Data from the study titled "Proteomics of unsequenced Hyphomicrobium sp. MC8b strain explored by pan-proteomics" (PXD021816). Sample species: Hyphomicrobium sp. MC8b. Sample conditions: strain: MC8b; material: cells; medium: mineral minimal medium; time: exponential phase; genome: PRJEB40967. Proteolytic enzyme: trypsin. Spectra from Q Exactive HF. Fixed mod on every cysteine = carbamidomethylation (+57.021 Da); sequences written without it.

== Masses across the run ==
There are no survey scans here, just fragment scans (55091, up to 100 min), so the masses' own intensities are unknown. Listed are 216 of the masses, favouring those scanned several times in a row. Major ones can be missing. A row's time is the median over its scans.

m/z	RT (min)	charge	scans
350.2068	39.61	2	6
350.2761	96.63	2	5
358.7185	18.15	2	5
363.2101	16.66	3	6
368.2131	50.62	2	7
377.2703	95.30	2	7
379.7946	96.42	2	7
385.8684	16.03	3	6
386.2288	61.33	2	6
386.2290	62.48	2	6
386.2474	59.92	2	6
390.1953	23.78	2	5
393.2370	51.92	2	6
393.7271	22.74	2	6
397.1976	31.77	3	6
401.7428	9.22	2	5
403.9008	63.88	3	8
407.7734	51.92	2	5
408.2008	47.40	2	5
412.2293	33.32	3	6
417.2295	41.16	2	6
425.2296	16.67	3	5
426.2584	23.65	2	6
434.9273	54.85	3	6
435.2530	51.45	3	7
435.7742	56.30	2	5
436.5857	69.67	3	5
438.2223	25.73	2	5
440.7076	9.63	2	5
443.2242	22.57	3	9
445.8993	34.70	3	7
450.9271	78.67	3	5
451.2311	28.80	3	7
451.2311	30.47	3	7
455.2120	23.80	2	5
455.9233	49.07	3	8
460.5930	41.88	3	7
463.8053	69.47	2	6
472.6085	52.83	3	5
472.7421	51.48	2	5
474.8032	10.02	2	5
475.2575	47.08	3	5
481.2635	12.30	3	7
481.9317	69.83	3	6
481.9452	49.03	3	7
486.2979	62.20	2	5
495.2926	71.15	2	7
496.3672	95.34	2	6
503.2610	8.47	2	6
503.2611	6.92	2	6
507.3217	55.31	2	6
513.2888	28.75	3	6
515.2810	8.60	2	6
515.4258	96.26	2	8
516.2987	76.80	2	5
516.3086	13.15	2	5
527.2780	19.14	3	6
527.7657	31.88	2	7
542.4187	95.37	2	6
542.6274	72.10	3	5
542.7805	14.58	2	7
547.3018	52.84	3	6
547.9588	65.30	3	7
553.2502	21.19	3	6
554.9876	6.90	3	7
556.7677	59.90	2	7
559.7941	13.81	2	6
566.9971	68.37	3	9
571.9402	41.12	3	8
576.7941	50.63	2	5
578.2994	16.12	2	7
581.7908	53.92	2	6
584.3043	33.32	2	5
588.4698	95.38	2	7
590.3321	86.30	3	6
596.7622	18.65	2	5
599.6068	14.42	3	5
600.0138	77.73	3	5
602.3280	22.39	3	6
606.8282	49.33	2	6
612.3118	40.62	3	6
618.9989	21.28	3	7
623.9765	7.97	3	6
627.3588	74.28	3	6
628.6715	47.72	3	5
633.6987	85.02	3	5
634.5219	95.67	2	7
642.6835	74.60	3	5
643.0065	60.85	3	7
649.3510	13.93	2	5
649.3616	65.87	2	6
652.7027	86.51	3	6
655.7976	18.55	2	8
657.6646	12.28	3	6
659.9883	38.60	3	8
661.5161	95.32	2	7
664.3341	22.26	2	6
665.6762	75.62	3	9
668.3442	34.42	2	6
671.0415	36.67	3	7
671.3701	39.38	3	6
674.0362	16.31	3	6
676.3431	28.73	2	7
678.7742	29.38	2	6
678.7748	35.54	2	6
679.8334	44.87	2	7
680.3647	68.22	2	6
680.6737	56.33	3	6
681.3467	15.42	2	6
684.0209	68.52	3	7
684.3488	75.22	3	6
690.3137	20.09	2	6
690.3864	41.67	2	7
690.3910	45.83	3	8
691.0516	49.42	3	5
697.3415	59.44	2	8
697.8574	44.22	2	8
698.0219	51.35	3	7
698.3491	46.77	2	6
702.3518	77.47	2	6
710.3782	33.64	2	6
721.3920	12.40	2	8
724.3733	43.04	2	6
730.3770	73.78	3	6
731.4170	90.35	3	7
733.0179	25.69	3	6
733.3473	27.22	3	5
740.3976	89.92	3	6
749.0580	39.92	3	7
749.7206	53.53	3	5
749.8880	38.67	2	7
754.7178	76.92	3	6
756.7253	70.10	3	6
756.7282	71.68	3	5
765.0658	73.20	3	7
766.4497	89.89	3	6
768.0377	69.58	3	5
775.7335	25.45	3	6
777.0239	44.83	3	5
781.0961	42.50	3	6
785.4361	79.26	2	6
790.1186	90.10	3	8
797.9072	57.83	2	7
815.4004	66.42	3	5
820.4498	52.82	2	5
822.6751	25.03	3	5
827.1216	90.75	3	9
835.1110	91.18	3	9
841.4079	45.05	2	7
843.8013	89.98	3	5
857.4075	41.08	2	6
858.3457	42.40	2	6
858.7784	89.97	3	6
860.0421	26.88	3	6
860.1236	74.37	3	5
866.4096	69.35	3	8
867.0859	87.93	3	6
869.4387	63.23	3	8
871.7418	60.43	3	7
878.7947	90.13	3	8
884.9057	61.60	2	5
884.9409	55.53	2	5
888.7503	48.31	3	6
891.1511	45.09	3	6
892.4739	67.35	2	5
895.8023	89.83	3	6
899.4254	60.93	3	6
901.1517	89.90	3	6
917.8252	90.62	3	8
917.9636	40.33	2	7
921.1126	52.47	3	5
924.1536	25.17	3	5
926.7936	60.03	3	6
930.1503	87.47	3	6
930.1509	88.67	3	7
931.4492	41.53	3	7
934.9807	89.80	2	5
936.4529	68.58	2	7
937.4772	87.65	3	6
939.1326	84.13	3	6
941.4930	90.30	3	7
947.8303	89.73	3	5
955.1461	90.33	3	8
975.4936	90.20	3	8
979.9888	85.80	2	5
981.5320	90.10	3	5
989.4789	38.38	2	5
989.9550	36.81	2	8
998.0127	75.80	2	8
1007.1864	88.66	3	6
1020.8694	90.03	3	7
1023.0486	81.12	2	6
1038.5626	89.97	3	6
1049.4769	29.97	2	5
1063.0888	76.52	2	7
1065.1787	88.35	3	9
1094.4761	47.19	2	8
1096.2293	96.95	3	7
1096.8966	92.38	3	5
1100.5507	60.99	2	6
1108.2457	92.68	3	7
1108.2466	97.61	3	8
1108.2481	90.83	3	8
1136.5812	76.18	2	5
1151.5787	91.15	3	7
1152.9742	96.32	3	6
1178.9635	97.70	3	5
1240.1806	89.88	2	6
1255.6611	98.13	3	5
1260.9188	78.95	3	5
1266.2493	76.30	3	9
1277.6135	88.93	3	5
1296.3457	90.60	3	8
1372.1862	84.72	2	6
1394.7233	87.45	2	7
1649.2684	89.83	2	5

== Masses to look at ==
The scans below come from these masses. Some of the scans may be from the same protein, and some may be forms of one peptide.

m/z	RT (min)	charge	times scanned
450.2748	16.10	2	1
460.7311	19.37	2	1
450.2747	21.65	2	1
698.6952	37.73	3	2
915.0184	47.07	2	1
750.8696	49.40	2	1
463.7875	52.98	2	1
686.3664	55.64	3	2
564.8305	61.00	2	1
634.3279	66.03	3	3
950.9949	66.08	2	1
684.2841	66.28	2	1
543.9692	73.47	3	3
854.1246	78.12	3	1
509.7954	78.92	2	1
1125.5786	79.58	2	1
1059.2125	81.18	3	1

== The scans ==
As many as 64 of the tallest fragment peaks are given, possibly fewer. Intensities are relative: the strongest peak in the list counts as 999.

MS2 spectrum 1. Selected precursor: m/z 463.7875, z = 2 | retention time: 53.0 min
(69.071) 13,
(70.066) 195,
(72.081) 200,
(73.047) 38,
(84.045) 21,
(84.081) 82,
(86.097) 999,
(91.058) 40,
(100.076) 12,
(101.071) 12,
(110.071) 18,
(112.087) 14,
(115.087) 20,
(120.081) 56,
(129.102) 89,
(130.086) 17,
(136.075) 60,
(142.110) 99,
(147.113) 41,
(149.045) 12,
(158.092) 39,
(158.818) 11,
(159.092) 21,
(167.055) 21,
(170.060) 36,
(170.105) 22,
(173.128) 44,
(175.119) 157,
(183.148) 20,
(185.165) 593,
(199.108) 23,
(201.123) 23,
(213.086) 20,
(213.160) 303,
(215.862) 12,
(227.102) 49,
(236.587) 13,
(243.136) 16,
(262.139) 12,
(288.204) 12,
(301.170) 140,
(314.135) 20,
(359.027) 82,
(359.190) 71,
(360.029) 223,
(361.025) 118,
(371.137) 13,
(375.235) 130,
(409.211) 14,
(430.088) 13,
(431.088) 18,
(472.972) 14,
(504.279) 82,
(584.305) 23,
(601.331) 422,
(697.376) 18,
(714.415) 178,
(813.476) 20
Leading candidate: IVLPESLR
Match confidence: 99%
Close rivals: -
From: Transcriptional regulator MraZ (mraZ, A0A1I7MU04, Hyphomicrobium facile)
Marked peaks:
86.097,imm L/I
185.165,a2
601.331,y5
213.160,b2
72.081,imm V
70.066,imm P
714.415,y6
175.119,y1
301.170,y5(2+)
375.235,y3
504.279,y4
227.102,internal PE
173.128,internal SL-CO
158.092,y1-NH3
199.108,internal PE-CO
584.305,y5-NH3
201.123,internal SL
84.045,imm E-H2O
813.476,y7
314.135,internal PES
112.087,imm R-NH3
288.204,y2

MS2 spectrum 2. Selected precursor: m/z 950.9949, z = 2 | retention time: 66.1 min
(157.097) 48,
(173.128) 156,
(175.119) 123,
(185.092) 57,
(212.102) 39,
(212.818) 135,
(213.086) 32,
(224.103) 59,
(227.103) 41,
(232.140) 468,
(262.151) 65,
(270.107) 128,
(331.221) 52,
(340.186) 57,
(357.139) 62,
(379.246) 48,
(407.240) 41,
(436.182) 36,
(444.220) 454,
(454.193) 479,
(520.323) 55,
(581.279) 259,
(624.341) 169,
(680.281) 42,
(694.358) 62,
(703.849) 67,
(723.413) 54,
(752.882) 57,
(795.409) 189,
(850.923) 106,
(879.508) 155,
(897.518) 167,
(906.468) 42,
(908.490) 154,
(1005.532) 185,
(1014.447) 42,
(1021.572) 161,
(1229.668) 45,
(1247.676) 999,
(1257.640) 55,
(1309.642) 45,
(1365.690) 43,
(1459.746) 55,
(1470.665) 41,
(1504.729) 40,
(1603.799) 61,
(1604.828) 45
Leading candidate: SLPSGPDPELLTLHPDGR
Match confidence: 99%
Close rivals: -
From: 40-residue YVTN family beta-propeller repeat protein (HYPDE_31343, N0B4L4, Hyphomicrobium denitrificans)
Marked peaks:
1247.676,y11
454.193,internal PSGPD
232.140,y2
444.220,y4
581.279,y5
795.409,y7
624.341,y11(2+)
1021.572,y9
173.128,a2
908.490,y8
270.107,internal GPD
175.119,y1
850.923,y16(2+)
357.139,internal SGPD
694.358,y6
1603.799,y15
340.186,internal PEL
185.092,internal PS
1459.746,y13
157.097,internal PS-CO
1229.668,y11-H2O
227.103,internal PE
213.086,internal PD

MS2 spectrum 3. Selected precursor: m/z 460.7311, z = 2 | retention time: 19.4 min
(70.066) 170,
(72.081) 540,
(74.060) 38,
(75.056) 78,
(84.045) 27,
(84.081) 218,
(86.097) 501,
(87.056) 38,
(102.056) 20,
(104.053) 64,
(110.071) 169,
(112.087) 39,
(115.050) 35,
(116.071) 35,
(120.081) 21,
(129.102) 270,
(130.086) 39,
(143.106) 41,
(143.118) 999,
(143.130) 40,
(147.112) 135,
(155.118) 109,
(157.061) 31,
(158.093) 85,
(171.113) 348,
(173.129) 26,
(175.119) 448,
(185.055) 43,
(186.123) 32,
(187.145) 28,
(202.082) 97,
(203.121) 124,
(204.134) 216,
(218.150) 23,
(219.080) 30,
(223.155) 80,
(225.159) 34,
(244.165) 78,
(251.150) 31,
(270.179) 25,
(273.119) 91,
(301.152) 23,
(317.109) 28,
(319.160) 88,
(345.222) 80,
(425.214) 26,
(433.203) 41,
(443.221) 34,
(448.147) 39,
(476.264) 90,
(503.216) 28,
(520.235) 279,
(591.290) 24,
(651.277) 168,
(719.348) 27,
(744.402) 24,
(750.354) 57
Leading candidate: GIVMSNDGK
Match confidence: 99%
Close rivals: -
From: 40-residue YVTN family beta-propeller repeat protein (HYPDE_31343, N0B4L4, Hyphomicrobium denitrificans)
Marked peaks:
143.118,a2
72.081,imm V
86.097,imm L/I
171.113,b2
520.235,y5
129.102,y1-H2O
84.081,imm K-NH3
204.134,y2
651.277,y6
147.112,y1
202.082,internal SN
319.160,y3
104.053,imm M
433.203,y4
448.147,internal MSND
130.086,y1-NH3
87.056,imm N
186.123,y2-H2O
219.080,internal MS
317.109,internal SND
270.179,b3
301.152,y3-H2O

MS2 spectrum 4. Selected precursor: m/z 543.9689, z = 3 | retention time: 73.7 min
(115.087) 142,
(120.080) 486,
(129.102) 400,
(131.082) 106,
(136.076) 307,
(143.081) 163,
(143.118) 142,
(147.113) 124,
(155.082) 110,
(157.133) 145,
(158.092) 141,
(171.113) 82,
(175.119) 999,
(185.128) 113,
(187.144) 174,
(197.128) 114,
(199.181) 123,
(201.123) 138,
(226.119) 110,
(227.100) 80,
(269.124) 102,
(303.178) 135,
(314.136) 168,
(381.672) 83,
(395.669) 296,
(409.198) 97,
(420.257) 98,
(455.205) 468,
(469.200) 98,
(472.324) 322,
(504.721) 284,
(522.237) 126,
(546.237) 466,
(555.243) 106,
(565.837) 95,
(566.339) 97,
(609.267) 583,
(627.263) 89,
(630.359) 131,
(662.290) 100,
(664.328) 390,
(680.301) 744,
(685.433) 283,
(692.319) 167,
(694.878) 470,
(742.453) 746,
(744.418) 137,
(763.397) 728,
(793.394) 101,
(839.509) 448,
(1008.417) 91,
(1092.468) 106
Leading candidate: unassigned

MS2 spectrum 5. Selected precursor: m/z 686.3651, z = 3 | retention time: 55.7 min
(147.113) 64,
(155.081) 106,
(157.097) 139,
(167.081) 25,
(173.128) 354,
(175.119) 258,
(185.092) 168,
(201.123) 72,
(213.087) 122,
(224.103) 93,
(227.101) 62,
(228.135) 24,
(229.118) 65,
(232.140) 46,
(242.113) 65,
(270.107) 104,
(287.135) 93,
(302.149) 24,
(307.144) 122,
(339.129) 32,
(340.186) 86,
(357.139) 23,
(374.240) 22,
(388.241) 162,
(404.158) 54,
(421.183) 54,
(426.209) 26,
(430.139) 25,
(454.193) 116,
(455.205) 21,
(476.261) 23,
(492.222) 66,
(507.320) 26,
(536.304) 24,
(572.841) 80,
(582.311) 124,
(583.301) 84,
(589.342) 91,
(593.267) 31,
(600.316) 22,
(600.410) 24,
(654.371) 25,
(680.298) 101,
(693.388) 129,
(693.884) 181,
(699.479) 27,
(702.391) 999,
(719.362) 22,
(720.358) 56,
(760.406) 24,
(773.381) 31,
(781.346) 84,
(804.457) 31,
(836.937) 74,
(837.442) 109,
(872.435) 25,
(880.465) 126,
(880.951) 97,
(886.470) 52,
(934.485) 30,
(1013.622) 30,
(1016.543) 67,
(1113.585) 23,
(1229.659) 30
Compared with scan 2, the neutral mass is about 156.10 Da heavier. Shared peaks include that scan's y1. Moved by the same mass, divided by the ion's charge: scan 2's y2 to 388.241 (y3 here), y4 to 600.316 (y5 here), y11(2+) to 702.391 (y12(2+) here).
Leading candidate: SLPSGPDPELLTLHPDGRR
Match confidence: 99%
Close rivals: -
From: 40-residue YVTN family beta-propeller repeat protein (HYPDE_31343, N0B4L4, Hyphomicrobium denitrificans)
Marked peaks:
702.391,y12(2+)
173.128,a2
175.119,y1
693.884,y12-NH3(2+)
185.092,internal PS
388.241,y3
157.097,internal PS-CO
693.388,y12-H2O(2+)
880.465,y16(2+)
582.311,y5-H2O
213.087,internal PD
454.193,internal PSGPD
837.442,y15(2+) iso1
155.081,internal GP
270.107,internal GPD
224.103,internal PSG-H2O
589.342,y10(2+)
340.186,internal PEL
583.301,y5-NH3
836.937,y15(2+)
201.123,b2
242.113,internal PSG
227.101,internal PE
720.358,y6-NH3
934.485,y8-NH3
426.209,internal PDGR
167.081,internal PS-H2O
357.139,internal SGPD
476.261,y8(2+)
719.362,y6-H2O
600.316,y5

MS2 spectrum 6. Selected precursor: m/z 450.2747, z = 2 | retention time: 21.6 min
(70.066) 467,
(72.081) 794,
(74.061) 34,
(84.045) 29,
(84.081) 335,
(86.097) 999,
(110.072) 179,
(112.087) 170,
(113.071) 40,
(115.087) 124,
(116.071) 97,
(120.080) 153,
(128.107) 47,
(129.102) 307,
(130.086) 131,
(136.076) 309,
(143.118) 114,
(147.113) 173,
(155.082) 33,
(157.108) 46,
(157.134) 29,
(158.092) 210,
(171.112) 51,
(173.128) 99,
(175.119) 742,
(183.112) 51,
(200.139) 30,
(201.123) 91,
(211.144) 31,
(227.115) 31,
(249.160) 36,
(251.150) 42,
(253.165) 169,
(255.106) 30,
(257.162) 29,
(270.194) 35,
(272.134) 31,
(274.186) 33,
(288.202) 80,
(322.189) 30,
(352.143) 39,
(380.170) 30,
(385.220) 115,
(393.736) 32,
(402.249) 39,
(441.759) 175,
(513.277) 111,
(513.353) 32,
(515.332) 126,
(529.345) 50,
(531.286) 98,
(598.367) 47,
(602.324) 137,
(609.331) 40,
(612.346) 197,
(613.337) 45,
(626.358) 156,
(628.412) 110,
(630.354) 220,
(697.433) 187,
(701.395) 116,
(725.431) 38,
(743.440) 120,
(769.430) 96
Leading candidate: IRDLNIR
Match confidence: 90%
Close rivals: -
Marked peaks:
86.097,imm L/I
175.119,y1
630.354,y5
158.092,y1-NH3
612.346,b5
697.433,a6
441.759,parent-NH3(2+)
112.087,imm R-NH3
253.165,b2-NH3
515.332,y4
385.220,b3
769.430,y6-NH3
288.202,y2
157.108,y1-H2O
613.337,y5-NH3
402.249,y3
725.431,b6
270.194,b2
393.736,y6(2+)

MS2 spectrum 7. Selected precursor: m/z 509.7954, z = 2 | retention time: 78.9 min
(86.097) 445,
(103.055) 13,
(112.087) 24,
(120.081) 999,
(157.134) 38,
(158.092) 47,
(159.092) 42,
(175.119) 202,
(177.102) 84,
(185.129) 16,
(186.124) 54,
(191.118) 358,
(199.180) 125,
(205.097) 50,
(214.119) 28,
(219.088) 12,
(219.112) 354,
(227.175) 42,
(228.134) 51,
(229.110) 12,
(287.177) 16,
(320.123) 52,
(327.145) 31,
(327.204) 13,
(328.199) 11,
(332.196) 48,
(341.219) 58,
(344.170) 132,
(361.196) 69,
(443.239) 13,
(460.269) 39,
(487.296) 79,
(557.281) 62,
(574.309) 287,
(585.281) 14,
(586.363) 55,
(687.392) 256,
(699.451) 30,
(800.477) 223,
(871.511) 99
Leading candidate: FALINVWR
Match confidence: 99%
Close rivals: -
Marked peaks:
120.081,imm F
86.097,imm L/I
191.118,a2
219.112,b2
574.309,y4
687.392,y5
800.477,y6
175.119,y1
344.170,y2-NH3
199.180,internal LI-CO
871.511,y7
361.196,y2
557.281,y4-NH3
341.219,internal LIN
186.124,internal NV-CO
228.134,internal IN
332.196,b3
158.092,y1-NH3
227.175,internal LI
159.092,imm W
460.269,y3
157.134,internal AL-CO
214.119,internal NV
112.087,imm R-NH3
185.129,internal AL
443.239,y3-NH3
327.204,internal INV

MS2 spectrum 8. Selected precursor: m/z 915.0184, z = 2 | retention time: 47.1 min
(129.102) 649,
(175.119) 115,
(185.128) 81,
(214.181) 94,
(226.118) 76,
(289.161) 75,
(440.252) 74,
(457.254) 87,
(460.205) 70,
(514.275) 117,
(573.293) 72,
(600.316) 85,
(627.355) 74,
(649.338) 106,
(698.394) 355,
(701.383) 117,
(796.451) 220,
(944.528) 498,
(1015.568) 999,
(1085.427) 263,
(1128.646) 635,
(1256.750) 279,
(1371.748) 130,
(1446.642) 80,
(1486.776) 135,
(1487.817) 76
Leading candidate: ITKDDKIAFVALGPANR
Match confidence: 99%
Close rivals: -
From: 40-residue YVTN family beta-propeller repeat protein (HYPDE_31343, N0B4L4, Hyphomicrobium denitrificans)
Marked peaks:
1015.568,y10
1128.646,y11
944.528,y9
698.394,y7
1256.750,y12
796.451,b7-H2O
1486.776,y14
701.383,b6
514.275,y5
175.119,y1
457.254,y4
185.128,internal IA
226.118,internal GPA
289.161,y2
440.252,b4-H2O
627.355,y6
573.293,b5
460.205,internal TKDD

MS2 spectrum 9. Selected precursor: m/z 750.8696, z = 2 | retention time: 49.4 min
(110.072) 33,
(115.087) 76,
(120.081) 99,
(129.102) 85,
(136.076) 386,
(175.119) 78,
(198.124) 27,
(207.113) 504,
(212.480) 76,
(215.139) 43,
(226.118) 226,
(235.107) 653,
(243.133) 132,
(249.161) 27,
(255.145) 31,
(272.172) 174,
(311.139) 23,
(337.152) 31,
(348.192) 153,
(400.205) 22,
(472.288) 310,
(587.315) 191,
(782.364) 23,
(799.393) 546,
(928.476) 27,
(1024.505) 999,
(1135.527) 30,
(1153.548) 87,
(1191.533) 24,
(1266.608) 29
Leading candidate: none found

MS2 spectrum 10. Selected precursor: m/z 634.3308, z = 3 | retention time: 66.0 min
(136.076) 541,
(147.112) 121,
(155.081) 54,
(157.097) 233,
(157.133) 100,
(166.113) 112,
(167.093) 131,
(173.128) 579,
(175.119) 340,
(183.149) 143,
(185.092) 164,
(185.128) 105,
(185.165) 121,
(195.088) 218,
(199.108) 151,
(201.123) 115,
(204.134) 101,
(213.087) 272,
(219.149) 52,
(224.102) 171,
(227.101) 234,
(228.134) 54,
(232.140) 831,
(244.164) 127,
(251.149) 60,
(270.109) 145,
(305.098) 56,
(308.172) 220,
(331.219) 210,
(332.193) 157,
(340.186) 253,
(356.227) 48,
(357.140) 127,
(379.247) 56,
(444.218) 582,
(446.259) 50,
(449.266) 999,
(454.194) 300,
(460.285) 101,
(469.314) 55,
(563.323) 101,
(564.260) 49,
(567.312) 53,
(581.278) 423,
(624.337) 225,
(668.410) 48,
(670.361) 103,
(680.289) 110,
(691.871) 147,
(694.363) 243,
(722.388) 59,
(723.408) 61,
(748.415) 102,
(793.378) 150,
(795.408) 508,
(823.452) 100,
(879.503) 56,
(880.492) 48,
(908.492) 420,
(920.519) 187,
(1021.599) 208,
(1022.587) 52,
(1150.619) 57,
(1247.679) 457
Same neutral mass as scan 2, at another charge and at about the same time. Recurring here: that scan's y2, y4, y5, y6, y7, y8, y11 and y11(2+).
Leading candidate: SLPSGPDPELLTLHPDGR
Match confidence: 99%
Close rivals: -
From: 40-residue YVTN family beta-propeller repeat protein (HYPDE_31343, N0B4L4, Hyphomicrobium denitrificans)
Marked peaks:
232.140,y2
444.218,y4
173.128,a2
795.408,y7
1247.679,y11
581.278,y5
908.492,y8
175.119,y1
454.194,internal PSGPD
213.087,internal PD
340.186,internal PEL
694.363,y6
227.101,internal PE
157.097,internal PS-CO
624.337,y11(2+)
185.092,internal PS
199.108,internal PE-CO
270.109,internal GPD
357.140,internal SGPD
201.123,b2
251.149,internal LH
1150.619,y10
155.081,internal GP

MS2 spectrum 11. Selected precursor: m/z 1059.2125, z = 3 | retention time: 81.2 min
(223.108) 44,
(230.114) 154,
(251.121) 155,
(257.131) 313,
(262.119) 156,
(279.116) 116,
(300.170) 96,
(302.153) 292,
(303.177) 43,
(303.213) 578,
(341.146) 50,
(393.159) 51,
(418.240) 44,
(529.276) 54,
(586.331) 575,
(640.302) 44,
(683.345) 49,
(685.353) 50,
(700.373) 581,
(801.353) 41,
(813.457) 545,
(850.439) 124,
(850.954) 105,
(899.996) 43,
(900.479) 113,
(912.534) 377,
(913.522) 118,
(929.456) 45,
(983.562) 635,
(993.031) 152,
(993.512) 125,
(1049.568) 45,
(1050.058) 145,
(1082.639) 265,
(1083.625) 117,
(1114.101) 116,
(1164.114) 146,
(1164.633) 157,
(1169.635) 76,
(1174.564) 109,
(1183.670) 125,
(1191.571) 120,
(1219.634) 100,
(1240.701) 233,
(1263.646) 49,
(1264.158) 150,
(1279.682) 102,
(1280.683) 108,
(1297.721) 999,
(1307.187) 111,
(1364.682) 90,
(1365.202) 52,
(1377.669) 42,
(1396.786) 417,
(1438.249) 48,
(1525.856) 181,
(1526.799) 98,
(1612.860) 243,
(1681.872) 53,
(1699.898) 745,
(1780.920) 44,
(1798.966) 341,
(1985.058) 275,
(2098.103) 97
Leading candidate: VAMFNSAQTQLWVSSEVGGTVAVINPADRK
Match confidence: 99%
Close rivals: -
From: a variant or close relative of 40-residue YVTN family beta-propeller repeat protein (HYPDE_31343, N0B4L4, Hyphomicrobium denitrificans)
Marked peaks:
1297.721,y13
1699.898,y17
983.562,y9
700.373,y6
303.213,y2
586.331,y5
813.457,y7
1396.786,y14
912.534,y8
1798.966,y18
302.153,b3
1985.058,y19
1082.639,y10
1612.860,y16
1240.701,y12
262.119,internal FN
251.121,internal MF-CO
230.114,internal QT
993.031,y19(2+)
1164.114,y22(2+)
1183.670,y11
850.439,y17(2+)
1191.571,b11
279.116,internal MF
1307.187,y25(2+)
1174.564,b11-NH3
1280.683,y13-NH3
1219.634,y23-NH3(2+)
2098.103,y20
300.170,internal LW
529.276,internal TQLW
1681.872,y17-H2O
393.159,internal MFN
683.345,y6-NH3
1049.568,y20(2+)
418.240,y3
899.996,y18(2+)
1377.669,b12

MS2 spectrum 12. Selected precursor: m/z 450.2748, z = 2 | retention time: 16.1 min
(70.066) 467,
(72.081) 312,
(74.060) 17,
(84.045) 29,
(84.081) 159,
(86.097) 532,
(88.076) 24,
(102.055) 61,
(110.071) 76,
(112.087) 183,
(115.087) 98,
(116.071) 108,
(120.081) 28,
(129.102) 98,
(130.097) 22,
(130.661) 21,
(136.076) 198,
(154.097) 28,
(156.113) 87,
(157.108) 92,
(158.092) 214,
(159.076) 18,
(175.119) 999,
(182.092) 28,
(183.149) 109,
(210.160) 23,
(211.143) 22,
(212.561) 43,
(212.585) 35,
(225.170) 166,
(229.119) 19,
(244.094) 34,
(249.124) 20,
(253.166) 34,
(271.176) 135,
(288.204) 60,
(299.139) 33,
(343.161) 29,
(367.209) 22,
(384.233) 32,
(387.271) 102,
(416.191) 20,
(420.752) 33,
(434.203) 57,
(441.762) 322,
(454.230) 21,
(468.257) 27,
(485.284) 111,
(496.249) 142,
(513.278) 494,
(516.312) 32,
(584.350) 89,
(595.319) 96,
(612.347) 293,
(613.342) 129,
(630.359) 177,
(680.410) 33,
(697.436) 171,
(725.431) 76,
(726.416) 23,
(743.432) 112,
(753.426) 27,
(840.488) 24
Leading candidate: RIDAGVLR
Match confidence: 95%
Close rivals: -
From: Methylase/helicase (HYPDE_27603, N0BAP4, Hyphomicrobium denitrificans)
Marked peaks:
175.119,y1
86.097,imm L/I
513.278,b5
441.762,parent-NH3(2+)
72.081,imm V
612.347,b6
158.092,y1-NH3
112.087,imm R-NH3
630.359,y6
697.436,a7
496.249,b5-NH3
271.176,y2-NH3
485.284,a5
387.271,y3
595.319,b6-NH3
157.108,y1-H2O
584.350,a6
725.431,b7
288.204,y2
244.094,internal DAG
253.166,b2-NH3
343.161,internal DAGV
726.416,y7-NH3
367.209,b3-H2O
229.119,internal ID

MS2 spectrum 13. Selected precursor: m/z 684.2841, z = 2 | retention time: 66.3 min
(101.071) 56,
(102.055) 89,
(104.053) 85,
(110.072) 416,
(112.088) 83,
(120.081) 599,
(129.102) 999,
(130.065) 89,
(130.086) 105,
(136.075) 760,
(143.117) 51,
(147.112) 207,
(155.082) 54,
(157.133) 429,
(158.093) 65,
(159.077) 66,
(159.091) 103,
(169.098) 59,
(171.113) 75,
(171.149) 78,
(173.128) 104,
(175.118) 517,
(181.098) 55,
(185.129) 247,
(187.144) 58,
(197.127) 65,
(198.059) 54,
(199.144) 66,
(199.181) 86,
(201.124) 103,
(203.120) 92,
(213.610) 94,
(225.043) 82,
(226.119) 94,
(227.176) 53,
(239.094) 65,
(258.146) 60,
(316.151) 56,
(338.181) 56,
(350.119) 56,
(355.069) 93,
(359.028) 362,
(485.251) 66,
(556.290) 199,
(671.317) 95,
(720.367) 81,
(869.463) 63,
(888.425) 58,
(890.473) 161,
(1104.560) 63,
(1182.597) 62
Leading candidate: none found

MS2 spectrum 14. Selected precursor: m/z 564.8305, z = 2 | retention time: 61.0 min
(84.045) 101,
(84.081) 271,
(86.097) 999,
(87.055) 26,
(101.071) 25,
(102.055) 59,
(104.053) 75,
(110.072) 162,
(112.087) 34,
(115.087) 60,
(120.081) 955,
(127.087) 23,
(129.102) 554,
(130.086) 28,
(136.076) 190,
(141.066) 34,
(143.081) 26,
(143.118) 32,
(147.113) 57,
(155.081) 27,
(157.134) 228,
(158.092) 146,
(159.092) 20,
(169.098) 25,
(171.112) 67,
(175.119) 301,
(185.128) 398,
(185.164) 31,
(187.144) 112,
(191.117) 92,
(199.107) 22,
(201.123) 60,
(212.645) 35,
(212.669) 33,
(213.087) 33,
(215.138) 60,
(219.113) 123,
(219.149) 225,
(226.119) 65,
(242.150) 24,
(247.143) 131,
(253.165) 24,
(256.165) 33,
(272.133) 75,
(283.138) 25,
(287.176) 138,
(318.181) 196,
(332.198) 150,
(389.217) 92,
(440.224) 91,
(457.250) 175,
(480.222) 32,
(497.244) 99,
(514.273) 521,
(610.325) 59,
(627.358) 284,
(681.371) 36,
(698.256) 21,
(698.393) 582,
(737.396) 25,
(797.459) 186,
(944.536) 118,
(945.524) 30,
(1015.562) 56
Relative to scan 8, this peptide measures about 700.38 Da lighter. Shared peaks include scan 8's y1, y4, y5, y6, y7, y9 and y10.
Leading candidate: IAFVALGPANR
Match confidence: 99%
Close rivals: -
From: 40-residue YVTN family beta-propeller repeat protein (HYPDE_31343, N0B4L4, Hyphomicrobium denitrificans)
Marked peaks:
86.097,imm L/I
120.081,imm F
698.393,y7
514.273,y5
185.128,b2
175.119,y1
627.358,y6
157.134,a2
219.149,internal FV-CO
318.181,internal AFV
797.459,y8
457.250,y4
332.198,b3
158.092,y1-NH3
247.143,internal FV
219.113,internal AF
944.536,y9
497.244,y5-NH3
191.117,internal AF-CO
389.217,internal AFVA
440.224,y4-NH3
272.133,y2-NH3
171.112,internal VA
226.119,internal GPA
610.325,y6-NH3
1015.562,y10
681.371,y7-NH3
112.087,imm R-NH3
143.118,internal VA-CO
155.081,internal GP
87.055,imm N
283.138,internal PAN
169.098,internal PA
242.150,internal ALG
127.087,internal GP-CO

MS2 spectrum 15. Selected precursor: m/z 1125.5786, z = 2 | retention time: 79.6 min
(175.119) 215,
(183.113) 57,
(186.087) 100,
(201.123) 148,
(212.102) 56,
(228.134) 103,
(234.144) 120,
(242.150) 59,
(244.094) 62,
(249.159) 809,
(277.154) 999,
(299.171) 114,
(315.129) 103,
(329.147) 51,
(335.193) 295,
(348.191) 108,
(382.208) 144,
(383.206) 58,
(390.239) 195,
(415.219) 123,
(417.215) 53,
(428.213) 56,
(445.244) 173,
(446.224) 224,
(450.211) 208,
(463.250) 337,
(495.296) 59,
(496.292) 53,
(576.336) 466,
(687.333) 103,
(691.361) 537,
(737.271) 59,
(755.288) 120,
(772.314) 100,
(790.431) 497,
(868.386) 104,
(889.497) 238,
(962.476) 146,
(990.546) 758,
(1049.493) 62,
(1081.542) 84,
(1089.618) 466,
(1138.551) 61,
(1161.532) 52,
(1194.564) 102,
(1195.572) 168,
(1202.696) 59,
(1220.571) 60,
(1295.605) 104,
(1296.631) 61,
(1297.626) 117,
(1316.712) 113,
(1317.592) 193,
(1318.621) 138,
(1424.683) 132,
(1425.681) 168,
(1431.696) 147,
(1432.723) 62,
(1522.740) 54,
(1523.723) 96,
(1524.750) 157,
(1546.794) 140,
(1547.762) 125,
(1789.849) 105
Leading candidate: unknown

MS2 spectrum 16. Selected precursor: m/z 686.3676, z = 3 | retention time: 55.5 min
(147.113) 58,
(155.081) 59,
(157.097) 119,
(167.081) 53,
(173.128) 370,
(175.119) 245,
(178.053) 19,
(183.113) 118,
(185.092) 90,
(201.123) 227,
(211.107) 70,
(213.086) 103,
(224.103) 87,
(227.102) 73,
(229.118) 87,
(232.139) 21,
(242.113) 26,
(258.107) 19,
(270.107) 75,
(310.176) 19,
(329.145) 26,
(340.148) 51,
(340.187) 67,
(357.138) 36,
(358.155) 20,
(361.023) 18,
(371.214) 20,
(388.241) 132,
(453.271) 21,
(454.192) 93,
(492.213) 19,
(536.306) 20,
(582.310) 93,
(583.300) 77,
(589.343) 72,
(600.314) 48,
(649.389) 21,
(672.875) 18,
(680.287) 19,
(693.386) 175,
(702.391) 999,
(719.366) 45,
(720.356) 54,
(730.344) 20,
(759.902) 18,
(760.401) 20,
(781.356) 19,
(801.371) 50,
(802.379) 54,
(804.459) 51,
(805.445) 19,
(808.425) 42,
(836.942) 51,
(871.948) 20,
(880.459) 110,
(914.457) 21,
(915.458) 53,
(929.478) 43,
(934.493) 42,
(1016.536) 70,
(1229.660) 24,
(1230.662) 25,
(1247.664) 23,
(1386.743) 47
Same precursor as scan 5 and at about the same time. Recurring here: that scan's b2, y1, y3, y5, y10(2+), y12(2+), y15(2+) and y16(2+).
Leading candidate: SLPSGPDPELLTLHPDGRR
Match confidence: 99%
Close rivals: -
From: 40-residue YVTN family beta-propeller repeat protein (HYPDE_31343, N0B4L4, Hyphomicrobium denitrificans)
Marked peaks:
702.391,y12(2+)
173.128,a2
175.119,y1
201.123,b2
693.386,y12-H2O(2+)
388.241,y3
157.097,internal PS-CO
183.113,b2-H2O
880.459,y16(2+)
213.086,internal PD
454.192,internal PSGPD
582.310,y5-H2O
185.092,internal PS
224.103,internal PSG-H2O
583.300,y5-NH3
270.107,internal GPD
227.102,internal PE
589.343,y10(2+)
340.187,internal PEL
155.081,internal GP
720.356,y6-NH3
167.081,internal PS-H2O
836.942,y15(2+)
600.314,y5
1386.743,y12-NH3
719.366,y6-H2O
808.425,y14(2+)
934.493,y8-NH3
357.138,internal SGPD
242.113,internal PSG
453.271,internal PELL
871.948,y16-NH3(2+)
760.401,y13(2+) iso1
371.214,y3-NH3
759.902,y13(2+)

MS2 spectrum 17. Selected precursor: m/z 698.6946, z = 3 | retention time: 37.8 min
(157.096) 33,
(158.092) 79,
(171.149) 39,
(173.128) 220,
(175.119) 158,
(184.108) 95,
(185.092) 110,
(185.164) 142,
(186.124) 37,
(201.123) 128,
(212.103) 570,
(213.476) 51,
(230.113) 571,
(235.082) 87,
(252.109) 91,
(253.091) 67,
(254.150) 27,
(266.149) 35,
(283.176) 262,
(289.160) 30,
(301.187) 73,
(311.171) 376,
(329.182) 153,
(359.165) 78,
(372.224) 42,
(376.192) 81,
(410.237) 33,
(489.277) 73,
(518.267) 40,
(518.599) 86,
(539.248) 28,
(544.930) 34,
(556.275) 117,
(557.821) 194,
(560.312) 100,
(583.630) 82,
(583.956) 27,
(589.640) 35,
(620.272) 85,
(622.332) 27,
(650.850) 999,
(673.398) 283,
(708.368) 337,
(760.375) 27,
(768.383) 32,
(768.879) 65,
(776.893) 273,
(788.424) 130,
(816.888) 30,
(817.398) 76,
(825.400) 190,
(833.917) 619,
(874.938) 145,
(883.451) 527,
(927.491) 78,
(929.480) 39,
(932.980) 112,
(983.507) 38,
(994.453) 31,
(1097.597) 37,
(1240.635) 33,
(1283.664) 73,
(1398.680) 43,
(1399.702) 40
Leading candidate: GATVVNHDGEGVR(me)DIAISGGR
Match confidence: 65%
Close rivals: GATVVNHDGE(me)GVRDIAISGGR (confidence 10%); GATVVNHDGEGVRD(me)IAISGGR (confidence 5%); another sequence or form (confidence 20%)
The peaks do not settle the modification site.
Marked peaks under the best match:
650.850,y13(2+)
833.917,y16(2+)
230.113,b3
212.103,b3-H2O
883.451,y17(2+)
311.171,b4-H2O
708.368,y14(2+)
673.398,y7
776.893,y15(2+)
173.128,internal TV-CO
557.821,y11(2+)
825.400,y16-NH3(2+)
175.119,y1
329.182,b4
874.938,y17-NH3(2+)
788.424,y8
201.123,internal TV
932.980,y18(2+)
560.312,y6
252.109,internal NH
376.192,y4
158.092,y1-NH3
359.165,y4-NH3
489.277,y5
1283.664,y13-NH3
301.187,a4
253.091,internal HD
1398.680,y14-NH3
983.507,y19(2+)
1097.597,y11-NH3
157.096,internal GV
410.237,b5-H2O
768.383,y15-NH3(2+)
289.160,y3
622.332,y12(2+)

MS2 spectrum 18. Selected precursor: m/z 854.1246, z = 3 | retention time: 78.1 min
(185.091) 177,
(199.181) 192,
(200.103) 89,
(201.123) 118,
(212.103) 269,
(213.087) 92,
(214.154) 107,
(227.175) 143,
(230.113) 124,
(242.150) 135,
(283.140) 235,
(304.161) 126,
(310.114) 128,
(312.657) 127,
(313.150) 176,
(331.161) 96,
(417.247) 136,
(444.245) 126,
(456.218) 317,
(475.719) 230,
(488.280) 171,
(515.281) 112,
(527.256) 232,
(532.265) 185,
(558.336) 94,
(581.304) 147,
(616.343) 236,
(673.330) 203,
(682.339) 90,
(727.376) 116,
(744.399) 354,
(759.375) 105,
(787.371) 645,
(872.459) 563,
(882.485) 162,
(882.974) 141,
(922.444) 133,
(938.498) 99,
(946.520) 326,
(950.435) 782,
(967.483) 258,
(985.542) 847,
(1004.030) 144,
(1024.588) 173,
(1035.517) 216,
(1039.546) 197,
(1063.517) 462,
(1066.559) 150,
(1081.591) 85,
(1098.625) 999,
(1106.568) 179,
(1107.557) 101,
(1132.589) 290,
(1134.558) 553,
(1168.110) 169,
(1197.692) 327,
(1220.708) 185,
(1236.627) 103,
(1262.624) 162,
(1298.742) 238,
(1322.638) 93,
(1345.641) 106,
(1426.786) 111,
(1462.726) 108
Leading candidate: unassigned

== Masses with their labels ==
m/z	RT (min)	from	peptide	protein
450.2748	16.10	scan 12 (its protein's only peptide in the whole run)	RIDAGVLR	Methylase/helicase (N0BAP4) (rests on one peptide)
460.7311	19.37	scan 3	GIVMSNDGK	40-residue YVTN family beta-propeller repeat protein (N0B4L4)
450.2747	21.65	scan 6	IRDLNIR	-
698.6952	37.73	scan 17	GATVVNHDGEGVR(me)DIAISGGR (site uncertain)	-
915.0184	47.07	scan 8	ITKDDKIAFVALGPANR	40-residue YVTN family beta-propeller repeat protein (N0B4L4)
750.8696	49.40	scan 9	unknown	-
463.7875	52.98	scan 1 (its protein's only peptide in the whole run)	IVLPESLR	mraZ (rests on one peptide)
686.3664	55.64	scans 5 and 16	SLPSGPDPELLTLHPDGRR	40-residue YVTN family beta-propeller repeat protein (N0B4L4)
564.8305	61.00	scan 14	IAFVALGPANR	40-residue YVTN family beta-propeller repeat protein (N0B4L4)
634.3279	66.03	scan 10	SLPSGPDPELLTLHPDGR	40-residue YVTN family beta-propeller repeat protein (N0B4L4)
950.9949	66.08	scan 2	SLPSGPDPELLTLHPDGR	40-residue YVTN family beta-propeller repeat protein (N0B4L4)
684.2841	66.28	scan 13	unknown	-
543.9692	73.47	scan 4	unknown	-
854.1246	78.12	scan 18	unknown	-
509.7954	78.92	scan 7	FALINVWR	-
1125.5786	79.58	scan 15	unknown	-
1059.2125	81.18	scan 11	VAMFNSAQTQLWVSSEVGGTVAVINPADRK	a variant or close relative of 40-residue YVTN family beta-propeller repeat protein (N0B4L4)

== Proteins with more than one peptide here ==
- Scans 2, 3, 5, 8, 10, 11, 14 and 16: 6 peptides of 40-residue YVTN family beta-propeller repeat protein (HYPDE_31343, N0B4L4, Hyphomicrobium denitrificans) or of its close relatives.